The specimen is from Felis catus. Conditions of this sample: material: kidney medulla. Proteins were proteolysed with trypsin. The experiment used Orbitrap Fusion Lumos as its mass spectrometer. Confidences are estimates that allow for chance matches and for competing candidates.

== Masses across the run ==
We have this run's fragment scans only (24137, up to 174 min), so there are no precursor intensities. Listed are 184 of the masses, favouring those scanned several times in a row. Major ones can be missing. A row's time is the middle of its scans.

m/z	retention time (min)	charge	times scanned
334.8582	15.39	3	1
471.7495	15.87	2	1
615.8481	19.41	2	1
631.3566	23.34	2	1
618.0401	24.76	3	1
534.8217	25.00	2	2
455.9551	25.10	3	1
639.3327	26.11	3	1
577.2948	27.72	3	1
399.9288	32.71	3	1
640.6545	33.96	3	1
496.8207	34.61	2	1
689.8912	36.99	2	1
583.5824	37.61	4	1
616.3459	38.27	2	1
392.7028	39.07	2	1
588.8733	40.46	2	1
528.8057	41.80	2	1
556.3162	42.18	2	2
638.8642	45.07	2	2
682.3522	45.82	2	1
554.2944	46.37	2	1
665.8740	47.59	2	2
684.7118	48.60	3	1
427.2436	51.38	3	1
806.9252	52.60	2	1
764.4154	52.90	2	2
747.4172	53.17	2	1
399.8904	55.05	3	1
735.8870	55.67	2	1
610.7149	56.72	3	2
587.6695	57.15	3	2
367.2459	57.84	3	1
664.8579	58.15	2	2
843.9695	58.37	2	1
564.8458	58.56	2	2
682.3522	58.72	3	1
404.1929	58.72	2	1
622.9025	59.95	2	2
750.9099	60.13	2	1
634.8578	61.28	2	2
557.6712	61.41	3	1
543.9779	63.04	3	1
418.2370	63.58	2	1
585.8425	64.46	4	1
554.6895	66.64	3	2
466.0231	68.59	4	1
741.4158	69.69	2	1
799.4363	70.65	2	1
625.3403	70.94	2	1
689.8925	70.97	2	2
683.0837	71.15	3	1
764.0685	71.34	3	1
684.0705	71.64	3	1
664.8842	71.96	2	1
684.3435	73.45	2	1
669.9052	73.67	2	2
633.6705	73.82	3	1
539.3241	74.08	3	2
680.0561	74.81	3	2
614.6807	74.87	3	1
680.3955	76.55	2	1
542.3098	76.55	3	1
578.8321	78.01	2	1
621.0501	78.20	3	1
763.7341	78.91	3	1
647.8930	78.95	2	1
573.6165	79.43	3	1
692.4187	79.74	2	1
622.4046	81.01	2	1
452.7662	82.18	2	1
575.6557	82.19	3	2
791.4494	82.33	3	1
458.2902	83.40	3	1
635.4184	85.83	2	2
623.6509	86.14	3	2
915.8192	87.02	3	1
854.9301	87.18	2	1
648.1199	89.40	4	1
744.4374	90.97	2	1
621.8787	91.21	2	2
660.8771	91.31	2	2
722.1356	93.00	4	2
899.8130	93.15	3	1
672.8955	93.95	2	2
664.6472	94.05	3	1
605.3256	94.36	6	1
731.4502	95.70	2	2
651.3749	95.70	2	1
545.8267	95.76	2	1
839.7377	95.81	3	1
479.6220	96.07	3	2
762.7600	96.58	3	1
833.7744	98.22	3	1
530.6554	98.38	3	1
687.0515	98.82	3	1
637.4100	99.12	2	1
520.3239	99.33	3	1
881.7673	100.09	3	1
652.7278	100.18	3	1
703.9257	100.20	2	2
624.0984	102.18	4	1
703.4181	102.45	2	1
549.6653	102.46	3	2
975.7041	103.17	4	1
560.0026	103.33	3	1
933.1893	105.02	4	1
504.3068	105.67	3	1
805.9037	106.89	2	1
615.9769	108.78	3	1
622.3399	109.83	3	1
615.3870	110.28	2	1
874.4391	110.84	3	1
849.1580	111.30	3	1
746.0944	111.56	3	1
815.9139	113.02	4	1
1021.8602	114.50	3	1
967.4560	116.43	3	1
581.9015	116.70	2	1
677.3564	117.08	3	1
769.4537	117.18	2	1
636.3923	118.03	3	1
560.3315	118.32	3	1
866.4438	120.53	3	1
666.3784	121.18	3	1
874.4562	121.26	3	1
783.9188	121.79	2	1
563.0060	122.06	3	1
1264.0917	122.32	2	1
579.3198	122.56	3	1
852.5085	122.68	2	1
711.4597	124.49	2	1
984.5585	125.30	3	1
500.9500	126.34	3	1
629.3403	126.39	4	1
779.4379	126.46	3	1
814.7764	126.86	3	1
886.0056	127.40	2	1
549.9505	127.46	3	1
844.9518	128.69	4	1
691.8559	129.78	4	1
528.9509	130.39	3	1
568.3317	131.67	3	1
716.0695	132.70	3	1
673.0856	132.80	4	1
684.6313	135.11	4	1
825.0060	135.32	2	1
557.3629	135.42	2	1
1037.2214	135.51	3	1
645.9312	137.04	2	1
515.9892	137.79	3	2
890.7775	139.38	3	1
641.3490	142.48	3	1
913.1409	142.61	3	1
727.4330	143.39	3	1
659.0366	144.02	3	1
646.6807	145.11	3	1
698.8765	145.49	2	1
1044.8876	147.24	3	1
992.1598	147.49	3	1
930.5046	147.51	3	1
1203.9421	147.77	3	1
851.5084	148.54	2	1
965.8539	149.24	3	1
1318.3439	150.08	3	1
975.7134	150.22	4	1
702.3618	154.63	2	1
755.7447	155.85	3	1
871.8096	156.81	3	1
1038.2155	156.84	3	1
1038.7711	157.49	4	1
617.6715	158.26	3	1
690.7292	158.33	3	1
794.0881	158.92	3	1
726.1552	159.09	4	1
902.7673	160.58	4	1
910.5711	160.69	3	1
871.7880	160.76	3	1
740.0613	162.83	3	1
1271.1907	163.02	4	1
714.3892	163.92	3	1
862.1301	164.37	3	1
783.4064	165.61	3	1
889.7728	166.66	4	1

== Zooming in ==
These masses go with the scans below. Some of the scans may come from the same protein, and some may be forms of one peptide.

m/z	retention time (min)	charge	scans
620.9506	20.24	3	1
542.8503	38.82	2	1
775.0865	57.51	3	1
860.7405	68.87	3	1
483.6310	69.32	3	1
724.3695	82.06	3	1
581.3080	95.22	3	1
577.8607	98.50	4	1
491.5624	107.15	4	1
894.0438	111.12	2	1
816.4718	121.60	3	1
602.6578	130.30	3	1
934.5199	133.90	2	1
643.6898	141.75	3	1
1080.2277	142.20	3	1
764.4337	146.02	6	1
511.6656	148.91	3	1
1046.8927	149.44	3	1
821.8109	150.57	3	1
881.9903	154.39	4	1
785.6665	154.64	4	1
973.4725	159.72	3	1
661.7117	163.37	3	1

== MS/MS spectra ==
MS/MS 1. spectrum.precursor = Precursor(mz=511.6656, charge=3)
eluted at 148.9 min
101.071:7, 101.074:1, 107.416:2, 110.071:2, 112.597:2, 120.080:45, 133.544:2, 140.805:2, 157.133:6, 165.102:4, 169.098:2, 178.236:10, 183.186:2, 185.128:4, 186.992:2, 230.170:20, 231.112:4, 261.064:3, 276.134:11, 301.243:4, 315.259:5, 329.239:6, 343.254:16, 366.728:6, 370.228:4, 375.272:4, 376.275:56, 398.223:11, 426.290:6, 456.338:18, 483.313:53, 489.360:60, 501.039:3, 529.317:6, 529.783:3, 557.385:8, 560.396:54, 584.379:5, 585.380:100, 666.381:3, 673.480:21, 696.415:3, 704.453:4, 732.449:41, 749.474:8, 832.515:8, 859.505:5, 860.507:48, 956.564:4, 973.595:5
Possible sequences:
1. [+229.1629]-LLEFQLALK[+229.1629]	confident
Source protein: Stress-induced-phosphoprotein 1 (STIP1, A0ABI8AM07)
Assignments:
| m/z | ion |
|---|---|
| 585.380 | b3 |
| 489.360 | y2 |
| 376.275 | y1 |
| 560.396 | y3 |
| 860.507 | b5 |
| 120.080 | immonium F |
| 732.449 | b4 |
| 673.480 | y4 |
| 230.170 | tag ion |
| 456.338 | b2 |
| 343.254 | b1 |
| 276.134 | int FQ |
| 832.515 | a5 |
| 557.385 | a3 |
| 101.071 | immonium Q |
| 157.133 | int LA-CO |
| 315.259 | a1 |
| 973.595 | b6 |
| 956.564 | b6-NH3 |
| 704.453 | a4 |
| 185.128 | int LA |

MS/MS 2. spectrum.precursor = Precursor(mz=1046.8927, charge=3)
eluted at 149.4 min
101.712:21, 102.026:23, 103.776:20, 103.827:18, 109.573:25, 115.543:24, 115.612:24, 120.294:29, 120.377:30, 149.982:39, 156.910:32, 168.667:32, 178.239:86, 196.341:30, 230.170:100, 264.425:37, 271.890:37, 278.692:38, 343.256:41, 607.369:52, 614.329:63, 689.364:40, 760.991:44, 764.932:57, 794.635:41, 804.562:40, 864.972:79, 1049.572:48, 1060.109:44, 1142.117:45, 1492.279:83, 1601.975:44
Possible sequences:
1. [+229.1629]-LLNNGDK[+229.1629]WEAEIAANIQADYLYR	fairly confident
Source protein: NADH dehydrogenase [ubiquinone] iron-sulfur protein 8, mitochondrial (NDUFS8, A0ABI8AIX6)
Assignments:
| m/z | ion |
|---|---|
| 230.170 | tag ion |
| 864.972 | b11++ |
| 614.329 | y4 |
| 764.932 | b9++ |
| 607.369 | b7++ |
| 1049.572 | b15++ |
| 1142.117 | y17++ |
| 343.256 | b1 |

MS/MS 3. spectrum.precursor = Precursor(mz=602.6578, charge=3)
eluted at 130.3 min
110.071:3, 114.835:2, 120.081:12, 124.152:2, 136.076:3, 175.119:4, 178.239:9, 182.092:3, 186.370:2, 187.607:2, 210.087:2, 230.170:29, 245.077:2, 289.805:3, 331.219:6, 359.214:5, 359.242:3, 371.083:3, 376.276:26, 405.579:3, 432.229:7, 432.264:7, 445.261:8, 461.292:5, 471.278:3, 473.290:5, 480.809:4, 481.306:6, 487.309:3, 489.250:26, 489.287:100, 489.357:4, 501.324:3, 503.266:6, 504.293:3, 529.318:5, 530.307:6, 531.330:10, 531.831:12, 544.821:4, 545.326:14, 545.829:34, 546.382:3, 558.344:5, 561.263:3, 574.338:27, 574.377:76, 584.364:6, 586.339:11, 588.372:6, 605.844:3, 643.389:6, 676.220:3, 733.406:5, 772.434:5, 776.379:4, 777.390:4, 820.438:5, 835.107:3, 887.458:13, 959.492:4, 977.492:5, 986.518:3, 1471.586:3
Possible sequences:
1. [+229.1629]-ELNFSVDEINQIR	fairly confident
Source protein: Ankyrin 3 (ANK3, A0ABI7YNX8)
Assignments:
| m/z | ion |
|---|---|
| 230.170 | tag ion |
| 887.458 | y7 |
| 120.081 | immonium F |
| 586.339 | b3 |
| 530.307 | y4 |
| 643.389 | y5 |
| 331.219 | a1 |
| 733.406 | b4 |
| 772.434 | y6 |
| 558.344 | a3 |
| 359.214 | b1 |
| 820.438 | b5 |
| 175.119 | y1 |
| 986.518 | y8 |

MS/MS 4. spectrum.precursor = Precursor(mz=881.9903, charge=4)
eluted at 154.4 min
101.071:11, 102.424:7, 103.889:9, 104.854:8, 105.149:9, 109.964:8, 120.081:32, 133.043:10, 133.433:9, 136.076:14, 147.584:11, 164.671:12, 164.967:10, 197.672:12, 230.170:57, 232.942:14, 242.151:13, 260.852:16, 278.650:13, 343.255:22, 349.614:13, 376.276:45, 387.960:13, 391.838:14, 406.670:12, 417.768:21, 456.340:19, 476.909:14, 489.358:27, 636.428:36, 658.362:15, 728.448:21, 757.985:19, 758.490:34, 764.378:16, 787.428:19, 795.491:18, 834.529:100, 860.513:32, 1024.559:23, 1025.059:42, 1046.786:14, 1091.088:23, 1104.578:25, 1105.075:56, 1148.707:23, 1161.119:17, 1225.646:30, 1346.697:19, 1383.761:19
Relative to scan 1, this peptide measures about 1991.96 Da heavier. Shared peaks include that scan's b1, b2, b5, y1 and y2.
Possible sequences:
1. [+229.1629]-LLEFQLALK[+229.1629]DC[+57.0215]EEC[+57.0215]IQLEPTFIK[+229.1629]	confident
Source protein: Stress-induced-phosphoprotein 1 (STIP1, A0ABI8AM07)
Assignments:
| m/z | ion |
|---|---|
| 834.529 | y5 |
| 230.170 | tag ion |
| 1105.075 | b14++ isotope |
| 376.276 | y1 |
| 1025.059 | b13++ isotope |
| 636.428 | y3 |
| 758.490 | b9++ isotope |
| 860.513 | b5 |
| 120.081 | immonium F |
| 489.358 | y2 |
| 1104.578 | b14++ |
| 1024.559 | b13++ |
| 343.255 | b1 |
| 417.768 | y5++ |
| 456.340 | b2 |
| 757.985 | b9++ |
| 1161.119 | b15++ |
| 101.071 | immonium Q |
| 133.043 | immonium C(cam) |

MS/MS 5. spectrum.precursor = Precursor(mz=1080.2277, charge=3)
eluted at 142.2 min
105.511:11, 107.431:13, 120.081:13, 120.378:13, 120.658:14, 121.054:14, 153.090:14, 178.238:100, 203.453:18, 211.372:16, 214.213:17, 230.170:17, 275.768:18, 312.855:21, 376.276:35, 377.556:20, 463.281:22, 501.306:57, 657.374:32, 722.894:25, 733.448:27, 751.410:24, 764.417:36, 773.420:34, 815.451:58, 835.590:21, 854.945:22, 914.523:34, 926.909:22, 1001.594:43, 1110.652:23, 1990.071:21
Possible sequences:
1. [+229.1629]-AK[+229.1629]DLDPTNMTYMTNQAAVYFEK[+229.1629]	fairly confident
Source protein: Stress-induced-phosphoprotein 1 (STIP1, A0ABI8AM07)
Assignments:
| m/z | ion |
|---|---|
| 815.451 | y4 |
| 501.306 | b5++ |
| 1001.594 | b5 |
| 764.417 | b10-H2O++ |
| 376.276 | y1 |
| 773.420 | b10++ |
| 914.523 | y5 |
| 657.374 | b8++ |
| 722.894 | b9++ |
| 854.945 | b11++ |
| 230.170 | tag ion |
| 120.081 | immonium F |

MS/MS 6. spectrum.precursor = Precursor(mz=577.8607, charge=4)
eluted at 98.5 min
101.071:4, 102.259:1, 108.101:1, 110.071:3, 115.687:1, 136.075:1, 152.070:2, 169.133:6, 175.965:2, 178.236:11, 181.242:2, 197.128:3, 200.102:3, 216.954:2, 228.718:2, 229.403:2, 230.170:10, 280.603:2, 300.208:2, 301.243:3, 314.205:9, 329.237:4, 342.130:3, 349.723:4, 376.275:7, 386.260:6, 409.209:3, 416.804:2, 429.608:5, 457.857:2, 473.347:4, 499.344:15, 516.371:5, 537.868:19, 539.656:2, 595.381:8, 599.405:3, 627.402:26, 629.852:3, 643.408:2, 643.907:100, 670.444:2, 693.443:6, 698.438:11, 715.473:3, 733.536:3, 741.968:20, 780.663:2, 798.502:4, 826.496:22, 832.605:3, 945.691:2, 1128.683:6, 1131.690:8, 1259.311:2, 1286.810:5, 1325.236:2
Possible sequences:
1. [+229.1629]-VGLQAQPVPDEIVK[+229.1629]K[+229.1629]	confident
Source protein: Ankyrin 3 (ANK3, A0ABI7YNX8)
Assignments:
| m/z | ion |
|---|---|
| 643.907 | y7++ |
| 627.402 | b4 |
| 826.496 | b6 |
| 741.968 | y9++ |
| 537.868 | y5++ |
| 499.344 | b3 |
| 698.438 | b5 |
| 230.170 | tag ion |
| 595.381 | y6++ |
| 376.275 | y1 |
| 693.443 | y8++ |
| 386.260 | b2 |
| 169.133 | int PV-CO |
| 429.608 | y7+++ |
| 1286.810 | y7 |
| 101.071 | immonium Q |
| 473.347 | y4++ |
| 329.237 | b1 |
| 798.502 | a6 |
| 832.605 | y3 |
| 733.536 | y2 |
| 197.128 | int PV |
| 342.130 | int PDE |
| 200.102 | int QA |
| 599.405 | a4 |
| 409.209 | int PVPD |
| 301.243 | a1 |
| 416.804 | y3++ |
| 670.444 | a5 |
| 945.691 | y4 |

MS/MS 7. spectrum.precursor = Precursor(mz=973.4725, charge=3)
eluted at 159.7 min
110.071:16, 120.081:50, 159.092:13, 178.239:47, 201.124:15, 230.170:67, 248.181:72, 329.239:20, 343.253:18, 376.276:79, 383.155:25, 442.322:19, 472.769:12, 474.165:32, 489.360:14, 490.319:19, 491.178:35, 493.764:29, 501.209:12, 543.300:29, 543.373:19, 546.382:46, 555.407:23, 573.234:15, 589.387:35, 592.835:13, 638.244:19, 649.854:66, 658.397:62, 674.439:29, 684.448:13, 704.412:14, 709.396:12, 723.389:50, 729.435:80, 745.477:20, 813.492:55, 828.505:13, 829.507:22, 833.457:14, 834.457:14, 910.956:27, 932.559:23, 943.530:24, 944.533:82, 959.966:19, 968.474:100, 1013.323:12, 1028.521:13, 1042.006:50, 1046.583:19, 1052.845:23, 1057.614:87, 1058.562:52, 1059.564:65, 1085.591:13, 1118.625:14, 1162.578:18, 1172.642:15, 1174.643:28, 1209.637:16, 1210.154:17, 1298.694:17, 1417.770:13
Possible sequences:
1. [+229.1629]-RDTAQQGVVNFPYDDFIQC[+57.0215]VMSV	fairly confident
Source protein: EF-hand domain-containing protein (SRI, A0ABI7WBZ3)
Assignments:
| m/z | ion |
|---|---|
| 968.474 | b15++ |
| 230.170 | tag ion |
| 649.854 | b10++ |
| 1042.006 | b16++ |
| 723.389 | b11++ |
| 120.081 | immonium F |
| 491.178 | int PYDD |
| 493.764 | b7++ |
| 543.300 | b8++ |
| 910.956 | b14++ |
| 638.244 | int PYDDF |
| 959.966 | b15-NH3++ |
| 1162.578 | b18++ |
| 1298.694 | b10 |
| 592.835 | b9++ |
| 1085.591 | b8 |

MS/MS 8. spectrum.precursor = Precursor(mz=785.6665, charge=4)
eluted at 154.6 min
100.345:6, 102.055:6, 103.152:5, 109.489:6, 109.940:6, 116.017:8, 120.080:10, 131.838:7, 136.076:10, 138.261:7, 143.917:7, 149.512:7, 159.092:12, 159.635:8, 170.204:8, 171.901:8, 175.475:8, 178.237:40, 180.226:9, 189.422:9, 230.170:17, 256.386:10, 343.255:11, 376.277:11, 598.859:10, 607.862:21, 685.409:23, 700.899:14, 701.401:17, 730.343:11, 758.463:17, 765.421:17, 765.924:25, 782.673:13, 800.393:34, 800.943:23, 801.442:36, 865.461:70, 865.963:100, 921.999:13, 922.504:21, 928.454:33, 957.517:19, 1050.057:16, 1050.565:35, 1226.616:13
Against scan 2, the neutral mass is about 0.98 Da heavier. Shared peaks include scan 2's b1. Shifted by that mass, divided by the ion's charge: that scan's b7++ to 607.862, b9++ to 765.421, b11++ to 865.461, b15++ to 1050.057.
Possible sequences:
1. [+229.1629]-LLNN[+0.9840]GDK[+229.1629]WEAEIAANIQADYLYR	fairly confident
2. [+229.1629]-LLN[+0.9840]NGDK[+229.1629]WEAEIAANIQADYLYR	doubtful
The fragments leave the site open.
Source protein: NADH dehydrogenase [ubiquinone] iron-sulfur protein 8, mitochondrial (NDUFS8, A0ABI8AIX6)
Assignments for the first candidate:
| m/z | ion |
|---|---|
| 865.963 | b11++ isotope |
| 865.461 | b11++ |
| 801.442 | b10++ isotope |
| 1050.565 | b15++ isotope |
| 800.393 | y6 |
| 928.454 | y7 |
| 765.924 | b9++ isotope |
| 685.409 | b4 |
| 800.943 | b10++ |
| 607.862 | b7++ |
| 922.504 | b12++ isotope |
| 957.517 | b13++ |
| 765.421 | b9++ |
| 230.170 | tag ion |
| 701.401 | b8++ isotope |
| 1050.057 | b15++ |
| 700.899 | b8++ |
| 921.999 | b12++ |
| 1226.616 | y10 |
| 159.092 | immonium W |
| 343.255 | b1 |
| 136.076 | immonium Y |
| 598.859 | b7-H2O++ |
| 102.055 | immonium E |

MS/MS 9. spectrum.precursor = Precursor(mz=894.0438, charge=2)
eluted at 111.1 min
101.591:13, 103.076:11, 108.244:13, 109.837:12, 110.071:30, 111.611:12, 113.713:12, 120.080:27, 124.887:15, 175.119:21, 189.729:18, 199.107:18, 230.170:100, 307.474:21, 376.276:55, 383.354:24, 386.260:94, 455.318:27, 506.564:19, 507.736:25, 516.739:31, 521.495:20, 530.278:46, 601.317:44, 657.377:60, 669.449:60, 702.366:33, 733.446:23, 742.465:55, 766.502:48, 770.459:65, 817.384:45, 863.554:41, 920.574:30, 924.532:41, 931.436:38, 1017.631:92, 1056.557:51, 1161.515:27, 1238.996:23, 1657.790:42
Possible sequences:
1. [+229.1629]-GALEGLPGPPPPVK[+229.1629]	confident
Source protein: Xaa-Arg dipeptidase (PM20D2, A0ABI7XM68)
Assignments:
| m/z | ion |
|---|---|
| 230.170 | tag ion |
| 1017.631 | y8 |
| 770.459 | b6 |
| 657.377 | b5 |
| 669.449 | y4 |
| 742.465 | a6 |
| 376.276 | y1 |
| 766.502 | y5 |
| 924.532 | b8 |
| 863.554 | y6 |
| 920.574 | y7 |

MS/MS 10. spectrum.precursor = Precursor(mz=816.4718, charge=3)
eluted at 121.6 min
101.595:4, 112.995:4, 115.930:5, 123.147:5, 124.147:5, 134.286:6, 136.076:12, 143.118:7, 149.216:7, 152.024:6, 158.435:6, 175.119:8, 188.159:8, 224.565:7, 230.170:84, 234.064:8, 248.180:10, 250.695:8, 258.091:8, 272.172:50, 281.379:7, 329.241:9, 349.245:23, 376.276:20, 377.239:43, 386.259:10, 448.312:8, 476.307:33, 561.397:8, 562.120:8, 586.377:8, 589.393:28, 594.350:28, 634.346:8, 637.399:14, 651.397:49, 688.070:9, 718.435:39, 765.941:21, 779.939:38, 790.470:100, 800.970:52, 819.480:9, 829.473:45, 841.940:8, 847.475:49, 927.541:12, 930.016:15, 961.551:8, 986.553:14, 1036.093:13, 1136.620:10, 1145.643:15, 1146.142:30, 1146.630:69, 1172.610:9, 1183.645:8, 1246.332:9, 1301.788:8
Possible sequences:
1. [+229.1629]-FVIEEPK[+229.1629]PC[+57.0215]VPVSMK[+229.1629]	confident
Source protein: Ankyrin 3 (ANK3, A0ABI7YNX8)
Assignments:
| m/z | ion |
|---|---|
| 790.470 | y5 |
| 230.170 | tag ion |
| 1146.630 | y8 |
| 800.970 | y10++ |
| 651.397 | b7++ |
| 847.475 | b5 |
| 829.473 | b10++ |
| 377.239 | b1 |
| 718.435 | b4 |
| 779.939 | b9++ |
| 476.307 | b2 |
| 594.350 | y3 |
| 589.393 | b3 |
| 349.245 | a1 |
| 376.276 | y1 |
| 930.016 | y12++ |
| 986.553 | y13++ |
| 1036.093 | y14++ |
| 927.541 | b12++ |
| 819.480 | a5 |
| 258.091 | int PC[+57.0215] |
| 1301.788 | b7 |
| 448.312 | a2 |
| 561.397 | a3 |

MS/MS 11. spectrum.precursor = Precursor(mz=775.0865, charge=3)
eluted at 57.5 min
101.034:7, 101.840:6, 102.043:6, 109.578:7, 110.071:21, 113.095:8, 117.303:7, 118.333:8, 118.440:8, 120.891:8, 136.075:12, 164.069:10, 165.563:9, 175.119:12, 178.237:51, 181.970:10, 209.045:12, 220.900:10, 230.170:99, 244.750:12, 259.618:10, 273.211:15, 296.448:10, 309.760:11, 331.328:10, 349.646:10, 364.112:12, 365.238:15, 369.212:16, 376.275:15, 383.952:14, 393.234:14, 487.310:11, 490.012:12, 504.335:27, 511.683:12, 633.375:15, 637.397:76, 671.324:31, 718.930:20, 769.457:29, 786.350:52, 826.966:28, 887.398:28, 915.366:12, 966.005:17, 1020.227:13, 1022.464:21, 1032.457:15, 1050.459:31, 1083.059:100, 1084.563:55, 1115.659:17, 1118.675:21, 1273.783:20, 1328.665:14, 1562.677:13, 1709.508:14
Possible sequences:
1. [+229.1629]-YYDDTYPSVK[+229.1629]EQK[+229.1629]	confident
Source protein: Coatomer subunit zeta (COPZ1, A0ABI7ZVG9)
Assignments:
| m/z | ion |
|---|---|
| 230.170 | tag ion |
| 637.397 | y7++ |
| 786.350 | b4 |
| 671.324 | b3 |
| 1050.459 | b6 |
| 769.457 | y9++ |
| 826.966 | y10++ |
| 887.398 | b5 |
| 504.335 | y2 |
| 1022.464 | a6 |
| 1273.783 | y7 |
| 718.930 | y8++ |
| 966.005 | y12++ |
| 1032.457 | b6-H2O |
| 633.375 | y3 |
| 365.238 | a1 |
| 376.275 | y1 |
| 393.234 | b1 |
| 136.075 | immonium Y |
| 487.310 | y2-NH3 |

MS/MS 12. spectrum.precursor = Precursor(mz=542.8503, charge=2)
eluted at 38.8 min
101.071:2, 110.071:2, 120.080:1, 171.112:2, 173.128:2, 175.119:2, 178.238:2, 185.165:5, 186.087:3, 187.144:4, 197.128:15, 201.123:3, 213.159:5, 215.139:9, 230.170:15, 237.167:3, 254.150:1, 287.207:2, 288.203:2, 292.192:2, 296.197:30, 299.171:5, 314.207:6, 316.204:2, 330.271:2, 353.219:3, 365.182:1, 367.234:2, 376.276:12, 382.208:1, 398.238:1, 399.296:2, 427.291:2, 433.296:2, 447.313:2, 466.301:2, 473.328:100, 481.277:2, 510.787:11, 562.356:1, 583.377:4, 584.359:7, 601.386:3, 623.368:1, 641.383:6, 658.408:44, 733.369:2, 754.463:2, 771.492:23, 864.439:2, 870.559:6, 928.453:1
Possible sequences:
1. LTVLGQPK[+229.1629]	confident
Source protein: Ig lambda variable (A0A291NHC3)
Assignments:
| m/z | ion |
|---|---|
| 473.328 | y2 |
| 658.408 | y4 |
| 296.197 | b3-H2O |
| 771.492 | y5 |
| 197.128 | b2-H2O |
| 230.170 | tag ion |
| 376.276 | y1 |
| 215.139 | b2 |
| 584.359 | y3-NH3 |
| 314.207 | b3 |
| 870.559 | y6 |
| 641.383 | y4-NH3 |
| 185.165 | int VL-CO |
| 299.171 | int LGQ |
| 213.159 | int VL |
| 187.144 | a2 |
| 583.377 | y3-H2O |
| 201.123 | int TV |
| 601.386 | y3 |
| 186.087 | int GQ |
| 171.112 | int LG |
| 399.296 | a4 |
| 101.071 | immonium Q |
| 173.128 | int TV-CO |
| 754.463 | y5-NH3 |
| 466.301 | b5-H2O |
| 427.291 | b4 |
| 398.238 | int VLGQ |

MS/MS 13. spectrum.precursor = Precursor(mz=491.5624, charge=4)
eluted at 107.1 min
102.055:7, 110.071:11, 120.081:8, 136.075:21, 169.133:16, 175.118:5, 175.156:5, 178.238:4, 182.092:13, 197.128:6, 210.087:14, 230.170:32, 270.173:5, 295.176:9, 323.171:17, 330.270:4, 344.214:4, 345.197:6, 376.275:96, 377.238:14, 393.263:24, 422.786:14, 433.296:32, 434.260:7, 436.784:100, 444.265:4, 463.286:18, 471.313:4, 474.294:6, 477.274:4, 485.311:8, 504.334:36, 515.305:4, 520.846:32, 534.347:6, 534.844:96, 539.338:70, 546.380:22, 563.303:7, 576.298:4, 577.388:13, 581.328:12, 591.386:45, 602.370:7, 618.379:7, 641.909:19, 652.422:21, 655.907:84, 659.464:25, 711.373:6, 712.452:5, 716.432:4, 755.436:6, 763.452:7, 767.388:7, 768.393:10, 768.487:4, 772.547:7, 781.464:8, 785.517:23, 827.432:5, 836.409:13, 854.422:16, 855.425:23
Possible sequences:
1. [+229.1629]-DVAK[+229.1629]PVIELYK[+229.1629] isolated at M+1	confident
Source protein: Adenylate kinase 4, mitochondrial (AK4, A0ABI7YM48)
Assignments:
| m/z | ion |
|---|---|
| 436.784 | b4++ |
| 376.275 | y1 |
| 534.844 | b6++ |
| 655.907 | b8++ |
| 539.338 | y2 |
| 591.386 | b7++ |
| 230.170 | tag ion |
| 652.422 | y3 |
| 136.075 | immonium Y |
| 169.133 | int PV-CO |
| 485.311 | b5++ |
| 781.464 | y4 |
| 102.055 | immonium E |
| 763.452 | y4-H2O |
| 345.197 | b1 |
| 197.128 | int PV |
| 270.173 | y2++ |
| 712.452 | b9++ |
| 515.305 | b3 |
| 444.265 | b2 |

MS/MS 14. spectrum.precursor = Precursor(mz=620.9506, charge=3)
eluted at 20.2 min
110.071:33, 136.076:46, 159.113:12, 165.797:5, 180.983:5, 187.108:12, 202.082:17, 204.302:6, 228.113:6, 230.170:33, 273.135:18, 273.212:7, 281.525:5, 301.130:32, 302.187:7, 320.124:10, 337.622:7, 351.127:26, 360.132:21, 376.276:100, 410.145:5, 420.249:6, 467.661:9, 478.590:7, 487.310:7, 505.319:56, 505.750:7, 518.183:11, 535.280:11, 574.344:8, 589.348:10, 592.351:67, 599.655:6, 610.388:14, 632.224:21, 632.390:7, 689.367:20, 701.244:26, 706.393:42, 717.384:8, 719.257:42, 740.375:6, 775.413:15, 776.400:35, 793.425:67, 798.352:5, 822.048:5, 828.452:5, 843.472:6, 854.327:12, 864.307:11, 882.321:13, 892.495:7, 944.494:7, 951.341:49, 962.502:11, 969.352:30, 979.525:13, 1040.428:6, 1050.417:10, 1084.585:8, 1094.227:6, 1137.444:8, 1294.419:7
Possible sequences:
1. HYGC[+57.0215]NSYSVSNSEK[+229.1629]	confident
Source protein: Cathepsin B (CTSB, A0ABI7WT34)
Assignments:
| m/z | ion |
|---|---|
| 376.276 | y1 |
| 592.351 | y3 |
| 793.425 | y5 |
| 505.319 | y2 |
| 951.341 | b8-H2O |
| 136.076 | immonium Y |
| 719.257 | b6 |
| 706.393 | y4 |
| 776.400 | y5-NH3 |
| 230.170 | tag ion |
| 110.071 | immonium H |
| 301.130 | b2 |
| 969.352 | b8 |
| 351.127 | b6-H2O++ |
| 701.244 | b6-H2O |
| 632.224 | b5 |
| 360.132 | b6++ |
| 689.367 | y4-NH3 |
| 273.135 | a2 |
| 202.082 | int NS |
| 775.413 | y5-H2O |
| 882.321 | b7 |
| 979.525 | y7 |
| 854.327 | a7 |
| 159.113 | int SV-CO |
| 187.108 | int SV |
| 518.183 | b4 |
| 962.502 | y7-NH3 |
| 864.307 | b7-H2O |
| 1050.417 | b9-H2O |
| 1137.444 | b10-H2O |
| 574.344 | y3-H2O |
| 892.495 | y6 |
| 487.310 | y2-H2O |

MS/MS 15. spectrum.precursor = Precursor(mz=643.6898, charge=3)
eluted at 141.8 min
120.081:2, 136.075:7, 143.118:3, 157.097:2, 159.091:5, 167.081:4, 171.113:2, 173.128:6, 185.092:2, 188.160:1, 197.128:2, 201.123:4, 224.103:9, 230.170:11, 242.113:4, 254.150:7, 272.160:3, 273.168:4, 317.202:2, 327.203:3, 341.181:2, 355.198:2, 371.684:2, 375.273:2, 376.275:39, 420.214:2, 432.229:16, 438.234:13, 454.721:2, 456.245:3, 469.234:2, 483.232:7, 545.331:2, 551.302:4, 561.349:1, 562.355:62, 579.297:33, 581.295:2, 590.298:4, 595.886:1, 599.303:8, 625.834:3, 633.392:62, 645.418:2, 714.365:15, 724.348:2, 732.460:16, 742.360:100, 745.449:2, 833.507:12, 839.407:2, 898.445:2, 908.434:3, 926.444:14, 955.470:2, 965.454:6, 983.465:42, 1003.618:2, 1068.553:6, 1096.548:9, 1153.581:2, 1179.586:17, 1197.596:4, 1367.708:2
Possible sequences:
1. [+229.1629]-SDFYPSGLTVAWK[+229.1629]	confident
Source protein: Ig lambda variable (A0A291NHC3)
Assignments:
| m/z | ion |
|---|---|
| 742.360 | b4 |
| 633.392 | y3 |
| 562.355 | y2 |
| 983.465 | b7 |
| 376.275 | y1 |
| 579.297 | b3 |
| 1179.586 | b9-H2O |
| 732.460 | y4 |
| 432.229 | b2 |
| 714.365 | a4 |
| 926.444 | b6 |
| 833.507 | y5 |
| 230.170 | tag ion |
| 224.103 | int PSG-H2O |
| 1096.548 | b8 |
| 136.075 | immonium Y |
| 254.150 | int GLT-H2O |
| 1068.553 | a8 |
| 965.454 | b7-H2O |
| 173.128 | int TV-CO |
| 159.091 | immonium W |
| 201.123 | int TV |
| 273.168 | y2-NH3++ |
| 242.113 | int PSG |
| 167.081 | int PS-H2O |
| 551.302 | a3 |
| 1197.596 | b9 |
| 143.118 | int GL-CO |
| 272.160 | int GLT |
| 908.434 | b6-H2O |
| 456.245 | int PSGLT |
| 898.445 | a6 |
| 955.470 | a7 |
| 839.407 | b5 |
| 355.198 | int PSGL |
| 120.081 | immonium F |
| 1367.708 | b11 |
| 545.331 | y2-NH3 |
| 157.097 | int PS-CO |
| 185.092 | int PS |
| 1003.618 | y7 |
| 724.348 | b4-H2O |
| 317.202 | b1 |
| 171.113 | int GL |

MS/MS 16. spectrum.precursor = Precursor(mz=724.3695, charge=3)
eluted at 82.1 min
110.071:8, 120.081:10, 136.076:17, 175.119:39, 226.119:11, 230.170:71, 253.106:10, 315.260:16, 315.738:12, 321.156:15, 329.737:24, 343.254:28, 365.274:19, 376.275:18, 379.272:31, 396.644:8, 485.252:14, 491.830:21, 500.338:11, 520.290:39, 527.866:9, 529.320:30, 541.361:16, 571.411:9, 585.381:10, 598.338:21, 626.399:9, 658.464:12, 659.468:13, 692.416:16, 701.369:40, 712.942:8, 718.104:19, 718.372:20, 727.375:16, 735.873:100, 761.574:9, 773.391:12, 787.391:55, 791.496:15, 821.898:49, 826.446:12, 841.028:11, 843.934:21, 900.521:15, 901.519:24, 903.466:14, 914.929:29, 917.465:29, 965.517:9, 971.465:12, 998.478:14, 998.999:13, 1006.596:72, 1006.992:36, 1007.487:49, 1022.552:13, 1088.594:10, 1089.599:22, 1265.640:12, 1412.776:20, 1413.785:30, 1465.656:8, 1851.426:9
Possible sequences:
1. [+229.1629]-LADGDSTNEGRVEIFYR	confident
Source protein: Galectin-3-binding protein (LGALS3BP, A0ABI7Y9R3)
Assignments:
| m/z | ion |
|---|---|
| 735.873 | y12++ |
| 230.170 | tag ion |
| 787.391 | b13++ |
| 821.898 | y14++ |
| 701.369 | b5 |
| 175.119 | y1 |
| 520.290 | y8++ |
| 529.320 | b3 |
| 914.929 | y16++ |
| 917.465 | b15++ |
| 343.254 | b1 |
| 843.934 | b14++ |
| 598.338 | y4 |
| 718.372 | parent-H2O+++ |
| 136.076 | immonium Y |
| 315.260 | a1 |
| 727.375 | y5 |
| 321.156 | y2-NH3 |
| 485.252 | y3 |
| 998.999 | b16++ |
| 1022.552 | y8-NH3 |
| 826.446 | y6 |
| 1265.640 | y10-NH3 |
| 120.081 | immonium F |
| 965.517 | y7-NH3 |

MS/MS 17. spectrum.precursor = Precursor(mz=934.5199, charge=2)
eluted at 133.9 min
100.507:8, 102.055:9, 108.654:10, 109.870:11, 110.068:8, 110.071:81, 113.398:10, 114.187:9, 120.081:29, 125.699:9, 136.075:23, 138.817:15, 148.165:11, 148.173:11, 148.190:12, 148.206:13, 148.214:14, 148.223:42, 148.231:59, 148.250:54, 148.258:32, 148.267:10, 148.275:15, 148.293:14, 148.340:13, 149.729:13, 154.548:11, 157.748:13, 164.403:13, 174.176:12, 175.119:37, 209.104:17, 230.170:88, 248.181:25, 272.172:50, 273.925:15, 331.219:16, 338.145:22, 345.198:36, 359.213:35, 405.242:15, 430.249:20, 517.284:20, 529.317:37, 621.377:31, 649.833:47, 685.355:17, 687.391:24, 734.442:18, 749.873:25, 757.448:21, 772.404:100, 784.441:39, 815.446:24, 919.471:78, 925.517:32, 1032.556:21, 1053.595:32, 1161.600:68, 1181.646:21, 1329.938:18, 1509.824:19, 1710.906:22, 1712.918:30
Possible sequences:
1. [+229.1629]-EASGLQSLTSTLYLR	fairly confident
Source protein: Ig-like domain-containing protein (BCAM, A0ABI7Y6U1)
Assignments:
| m/z | ion |
|---|---|
| 230.170 | tag ion |
| 175.119 | y1 |
| 359.213 | b1 |
| 1053.595 | y9 |
| 925.517 | parent-H2O++ |
| 687.391 | b5 |
| 815.446 | b6 |
| 136.075 | immonium Y |
| 1181.646 | y10 |
| 517.284 | b3 |
| 430.249 | b2 |
| 1509.824 | y14 |
| 331.219 | a1 |
| 102.055 | immonium E |

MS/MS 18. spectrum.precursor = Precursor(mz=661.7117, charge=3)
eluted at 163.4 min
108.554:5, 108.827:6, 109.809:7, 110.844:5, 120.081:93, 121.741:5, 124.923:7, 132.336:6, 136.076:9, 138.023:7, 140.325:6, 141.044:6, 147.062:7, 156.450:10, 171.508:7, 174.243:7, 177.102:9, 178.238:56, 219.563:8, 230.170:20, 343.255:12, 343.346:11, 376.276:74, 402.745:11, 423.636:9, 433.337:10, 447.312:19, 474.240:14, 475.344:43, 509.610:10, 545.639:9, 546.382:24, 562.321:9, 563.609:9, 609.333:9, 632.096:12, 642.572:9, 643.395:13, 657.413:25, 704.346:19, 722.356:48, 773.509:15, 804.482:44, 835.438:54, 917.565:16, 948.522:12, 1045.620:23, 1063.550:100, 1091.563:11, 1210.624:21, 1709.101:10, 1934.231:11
Possible sequences:
1. [+229.1629]-EDFTLLDFINAVK[+229.1629]	confident
Source protein: Ubiquitin-activating enzyme E1 C-terminal domain-containing protein (UBA6, A0ABI7XLC8)
Assignments:
| m/z | ion |
|---|---|
| 1063.550 | b7 |
| 120.081 | immonium F |
| 376.276 | y1 |
| 835.438 | b5 |
| 722.356 | b4 |
| 475.344 | y2 |
| 546.382 | y3 |
| 1210.624 | b8 |
| 230.170 | tag ion |
| 704.346 | b4-H2O |
| 773.509 | y5 |
| 474.240 | b2 |
| 643.395 | y4-NH3 |
| 948.522 | b6 |

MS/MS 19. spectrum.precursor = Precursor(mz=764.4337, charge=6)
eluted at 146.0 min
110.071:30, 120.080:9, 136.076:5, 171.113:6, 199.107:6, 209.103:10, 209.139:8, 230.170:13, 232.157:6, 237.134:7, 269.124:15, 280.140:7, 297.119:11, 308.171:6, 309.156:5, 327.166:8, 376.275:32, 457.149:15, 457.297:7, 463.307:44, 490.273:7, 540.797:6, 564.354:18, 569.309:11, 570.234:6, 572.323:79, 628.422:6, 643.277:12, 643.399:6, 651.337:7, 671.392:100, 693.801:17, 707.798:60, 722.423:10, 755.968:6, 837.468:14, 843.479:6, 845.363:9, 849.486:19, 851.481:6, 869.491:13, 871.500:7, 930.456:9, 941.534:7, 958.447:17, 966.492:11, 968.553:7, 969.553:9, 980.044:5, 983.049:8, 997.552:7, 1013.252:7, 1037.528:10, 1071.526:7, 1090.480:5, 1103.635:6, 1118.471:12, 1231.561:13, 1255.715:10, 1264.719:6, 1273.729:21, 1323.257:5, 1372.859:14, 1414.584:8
Possible sequences:
1. [+229.1629]-QVDVPTQTGAFGILAAHVPTLQVLRPGLVVVHAEDGTTSK[+229.1629] isolated at M+1	fairly confident
Source protein: ATP synthase F(1) complex subunit delta, mitochondrial (ATP5F1D, A0ABI7ZYB1)
Assignments:
| m/z | ion |
|---|---|
| 671.392 | b4 |
| 572.323 | b3 |
| 463.307 | y2 |
| 376.275 | y1 |
| 110.071 | immonium H |
| 1273.729 | y22++ |
| 849.486 | y22+++ |
| 564.354 | y3 |
| 230.170 | tag ion |
| 869.491 | b6 |
| 966.492 | y7 |
| 209.103 | int AH |
| 1037.528 | y8 |
| 722.423 | y5 |
| 120.080 | immonium F |
| 969.553 | a7 |
| 327.166 | int PTQ |
| 209.139 | int HV-CO |
| 280.140 | int AAH |
| 1013.252 | y27+++ |
| 457.297 | b2 |
| 997.552 | b7 |
| 237.134 | int HV |
| 171.113 | int GI |
| 232.157 | y2++ |
| 199.107 | int PT |
| 1264.719 | y22-H2O++ |
| 851.481 | b6-H2O |
| 643.399 | a4 |
| 308.171 | int AHV |
| 1323.257 | y23++ |
| 309.156 | int PTQ-H2O |

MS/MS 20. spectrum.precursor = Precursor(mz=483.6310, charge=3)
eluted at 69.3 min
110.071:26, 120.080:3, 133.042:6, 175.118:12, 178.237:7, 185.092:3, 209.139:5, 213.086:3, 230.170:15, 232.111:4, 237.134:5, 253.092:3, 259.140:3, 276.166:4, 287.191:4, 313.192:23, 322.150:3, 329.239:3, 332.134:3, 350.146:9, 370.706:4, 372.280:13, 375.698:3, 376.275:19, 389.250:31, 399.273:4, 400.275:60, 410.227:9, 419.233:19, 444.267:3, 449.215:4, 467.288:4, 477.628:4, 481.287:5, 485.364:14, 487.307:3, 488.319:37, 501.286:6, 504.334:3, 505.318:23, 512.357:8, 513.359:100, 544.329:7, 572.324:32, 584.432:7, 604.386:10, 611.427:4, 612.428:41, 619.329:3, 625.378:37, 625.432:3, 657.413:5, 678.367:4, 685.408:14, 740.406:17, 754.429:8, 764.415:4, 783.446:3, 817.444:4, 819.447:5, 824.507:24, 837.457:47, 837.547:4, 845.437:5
Possible sequences:
1. [+229.1629]-GLLVPDHVITR	confident
Source protein: Adenylate kinase 4, mitochondrial (AK4, A0ABI7YM48)
Assignments:
| m/z | ion |
|---|---|
| 513.359 | b3 |
| 400.275 | b2 |
| 837.457 | y7 |
| 612.428 | b4 |
| 488.319 | y4 |
| 625.378 | y5 |
| 389.250 | y3 |
| 110.071 | immonium H |
| 824.507 | b6 |
| 313.192 | y5++ |
| 419.233 | y7++ |
| 740.406 | y6 |
| 230.170 | tag ion |
| 485.364 | a3 |
| 372.280 | a2 |
| 175.118 | y1 |
| 350.146 | int PDH |
| 410.227 | y7-H2O++ |
| 584.432 | a4 |
| 819.447 | y7-H2O |
| 237.134 | int HV |
| 209.139 | int HV-CO |
| 481.287 | b7++ |
| 477.628 | parent-H2O+++ |
| 287.191 | b1 |
| 370.706 | y6++ |
| 276.166 | y2 |
| 449.215 | int VPDH |
| 253.092 | int DH |
| 259.140 | y2-NH3 |
| 213.086 | int PD |
| 185.092 | int PD-CO |

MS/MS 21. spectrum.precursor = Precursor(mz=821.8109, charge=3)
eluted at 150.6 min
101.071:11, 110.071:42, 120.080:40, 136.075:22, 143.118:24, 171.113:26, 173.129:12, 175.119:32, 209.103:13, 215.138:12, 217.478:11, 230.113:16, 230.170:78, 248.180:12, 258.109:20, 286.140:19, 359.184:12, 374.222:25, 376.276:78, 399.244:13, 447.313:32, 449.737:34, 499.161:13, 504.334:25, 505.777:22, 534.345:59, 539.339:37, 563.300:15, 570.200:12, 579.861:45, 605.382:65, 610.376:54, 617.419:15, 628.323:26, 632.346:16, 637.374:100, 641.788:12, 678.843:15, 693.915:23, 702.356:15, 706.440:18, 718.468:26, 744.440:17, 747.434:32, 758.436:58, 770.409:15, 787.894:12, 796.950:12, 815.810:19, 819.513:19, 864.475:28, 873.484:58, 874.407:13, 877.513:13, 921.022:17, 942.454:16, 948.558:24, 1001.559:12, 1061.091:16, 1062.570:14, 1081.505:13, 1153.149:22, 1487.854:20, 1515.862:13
Possible sequences:
1. [+229.1629]-LEK[+229.1629]TIDDLEETLASAK[+229.1629]	confident
Source protein: Tropomyosin 2 (TPM2, A0ABI7X2V9)
Assignments:
| m/z | ion |
|---|---|
| 637.374 | b7++ |
| 230.170 | tag ion |
| 376.276 | y1 |
| 605.382 | y4 |
| 534.345 | y3 |
| 873.484 | b11++ |
| 758.436 | b9++ |
| 579.861 | b6++ |
| 447.313 | y2 |
| 864.475 | b11-H2O++ |
| 718.468 | y5 |
| 948.558 | y7 |
| 693.915 | b8++ |
| 815.810 | parent-H2O+++ |
| 819.513 | y6 |
| 921.022 | b12-H2O++ |
| 1061.091 | y15++ |
| 230.113 | int ASA |
| 702.356 | y11-NH3++ |
| 1515.862 | b9 |
| 215.138 | int TI |

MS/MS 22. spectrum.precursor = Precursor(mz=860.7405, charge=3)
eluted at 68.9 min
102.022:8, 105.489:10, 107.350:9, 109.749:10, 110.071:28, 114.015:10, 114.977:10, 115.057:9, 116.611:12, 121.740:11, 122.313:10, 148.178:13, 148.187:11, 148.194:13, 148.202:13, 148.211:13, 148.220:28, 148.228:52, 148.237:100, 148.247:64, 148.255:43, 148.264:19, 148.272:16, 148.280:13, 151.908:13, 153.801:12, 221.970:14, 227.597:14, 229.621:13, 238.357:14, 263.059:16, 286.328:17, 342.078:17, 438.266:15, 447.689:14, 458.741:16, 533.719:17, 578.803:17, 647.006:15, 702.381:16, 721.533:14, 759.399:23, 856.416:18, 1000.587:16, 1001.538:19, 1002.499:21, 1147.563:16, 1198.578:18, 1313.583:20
Possible sequences:
1. [+229.1629]-C[+57.0215]QIAGWGHQDENVSGYSSSLR	fairly confident
Source protein: HGF activator (HGFAC, A0ABI7Z6V4)
Assignments:
| m/z | ion |
|---|---|
| 110.071 | immonium H |
| 759.399 | b5 |
| 1002.499 | b7 |
| 1313.583 | y12 |
| 856.416 | y8 |
| 1198.578 | y11 |
| 702.381 | b4 |

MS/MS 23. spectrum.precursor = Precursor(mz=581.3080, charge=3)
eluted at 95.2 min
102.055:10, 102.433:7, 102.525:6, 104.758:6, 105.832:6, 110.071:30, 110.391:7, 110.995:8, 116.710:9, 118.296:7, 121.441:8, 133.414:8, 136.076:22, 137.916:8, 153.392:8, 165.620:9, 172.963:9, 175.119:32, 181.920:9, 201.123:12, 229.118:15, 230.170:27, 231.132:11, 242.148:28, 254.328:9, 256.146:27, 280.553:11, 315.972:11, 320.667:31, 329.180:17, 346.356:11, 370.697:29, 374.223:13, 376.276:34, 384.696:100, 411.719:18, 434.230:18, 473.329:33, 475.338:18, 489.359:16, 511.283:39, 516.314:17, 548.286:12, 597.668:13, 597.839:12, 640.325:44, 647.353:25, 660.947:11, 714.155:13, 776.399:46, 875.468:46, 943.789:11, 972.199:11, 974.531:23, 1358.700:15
Possible sequences:
1. [+229.1629]-SGHEQVVEMLLDR	confident
Source protein: Ankyrin 3 (ANK3, A0ABI7YNX8)
Assignments:
| m/z | ion |
|---|---|
| 384.696 | b5++ |
| 875.468 | y7 |
| 776.399 | y6 |
| 640.325 | b4 |
| 511.283 | b3 |
| 175.119 | y1 |
| 320.667 | b4++ |
| 110.071 | immonium H |
| 256.146 | b3++ |
| 230.170 | tag ion |
| 647.353 | y5 |
| 974.531 | y8 |
| 434.230 | b6++ |
| 516.314 | y4 |
| 229.118 | int VE |
| 374.223 | b2 |
| 201.123 | int VE-CO |
| 548.286 | b8++ |
| 102.055 | immonium E |

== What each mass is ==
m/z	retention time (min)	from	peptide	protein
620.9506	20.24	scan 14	HYGC[+57.0215]NSYSVSNSEK[+229.1629]	CTSB
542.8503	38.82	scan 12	LTVLGQPK[+229.1629]	Ig lambda variable (A0A291NHC3)
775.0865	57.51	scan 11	[+229.1629]-YYDDTYPSVK[+229.1629]EQK[+229.1629]	COPZ1
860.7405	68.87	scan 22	[+229.1629]-C[+57.0215]QIAGWGHQDENVSGYSSSLR	HGFAC
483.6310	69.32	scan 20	[+229.1629]-GLLVPDHVITR	AK4
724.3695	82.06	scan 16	[+229.1629]-LADGDSTNEGRVEIFYR	LGALS3BP
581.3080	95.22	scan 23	[+229.1629]-SGHEQVVEMLLDR	ANK3
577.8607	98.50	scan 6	[+229.1629]-VGLQAQPVPDEIVK[+229.1629]K[+229.1629]	ANK3
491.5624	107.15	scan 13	[+229.1629]-DVAK[+229.1629]PVIELYK[+229.1629] isolated at M+1	AK4
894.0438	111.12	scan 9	[+229.1629]-GALEGLPGPPPPVK[+229.1629]	PM20D2
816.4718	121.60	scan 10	[+229.1629]-FVIEEPK[+229.1629]PC[+57.0215]VPVSMK[+229.1629]	ANK3
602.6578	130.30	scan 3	[+229.1629]-ELNFSVDEINQIR	ANK3
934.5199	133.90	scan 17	[+229.1629]-EASGLQSLTSTLYLR	BCAM
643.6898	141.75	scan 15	[+229.1629]-SDFYPSGLTVAWK[+229.1629]	Ig lambda variable (A0A291NHC3)
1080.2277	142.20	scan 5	[+229.1629]-AK[+229.1629]DLDPTNMTYMTNQAAVYFEK[+229.1629]	STIP1
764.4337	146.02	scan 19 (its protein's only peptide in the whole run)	[+229.1629]-QVDVPTQTGAFGILAAHVPTLQVLRPGLVVVHAEDGTTSK[+229.1629] isolated at M+1	ATP5F1D (rests on one peptide)
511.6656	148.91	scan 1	[+229.1629]-LLEFQLALK[+229.1629]	STIP1
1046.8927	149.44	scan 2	[+229.1629]-LLNNGDK[+229.1629]WEAEIAANIQADYLYR	NDUFS8
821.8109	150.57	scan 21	[+229.1629]-LEK[+229.1629]TIDDLEETLASAK[+229.1629]	TPM2
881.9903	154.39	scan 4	[+229.1629]-LLEFQLALK[+229.1629]DC[+57.0215]EEC[+57.0215]IQLEPTFIK[+229.1629]	STIP1
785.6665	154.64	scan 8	[+229.1629]-LLNN[+0.9840]GDK[+229.1629]WEAEIAANIQADYLYR (site uncertain)	NDUFS8
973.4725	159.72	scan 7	[+229.1629]-RDTAQQGVVNFPYDDFIQC[+57.0215]VMSV	SRI
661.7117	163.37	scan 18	[+229.1629]-EDFTLLDFINAVK[+229.1629]	UBA6

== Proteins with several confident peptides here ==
- Scans 1, 4 and 5: 3 peptides of Stress-induced-phosphoprotein 1 (STIP1, A0ABI8AM07). These scans cover residues 251-272 and 407-429 of its 630 residues.
- Scans 3, 6, 10 and 23: 4 peptides of Ankyrin 3 (ANK3, A0ABI7YNX8). These scans cover residues 294-306, 1157-1171, 1478-1490 and 1784-1798 of its 1849 residues.
- Scans 12 and 15: 2 peptides of Ig lambda variable (A0A291NHC3). These scans cover residues 132-139 and 166-178 of its 197 residues.
- Scans 13 and 20: 2 peptides of Adenylate kinase 4, mitochondrial (AK4, A0ABI7YM48). These scans cover residues 61-71 and 176-186 of its 223 residues.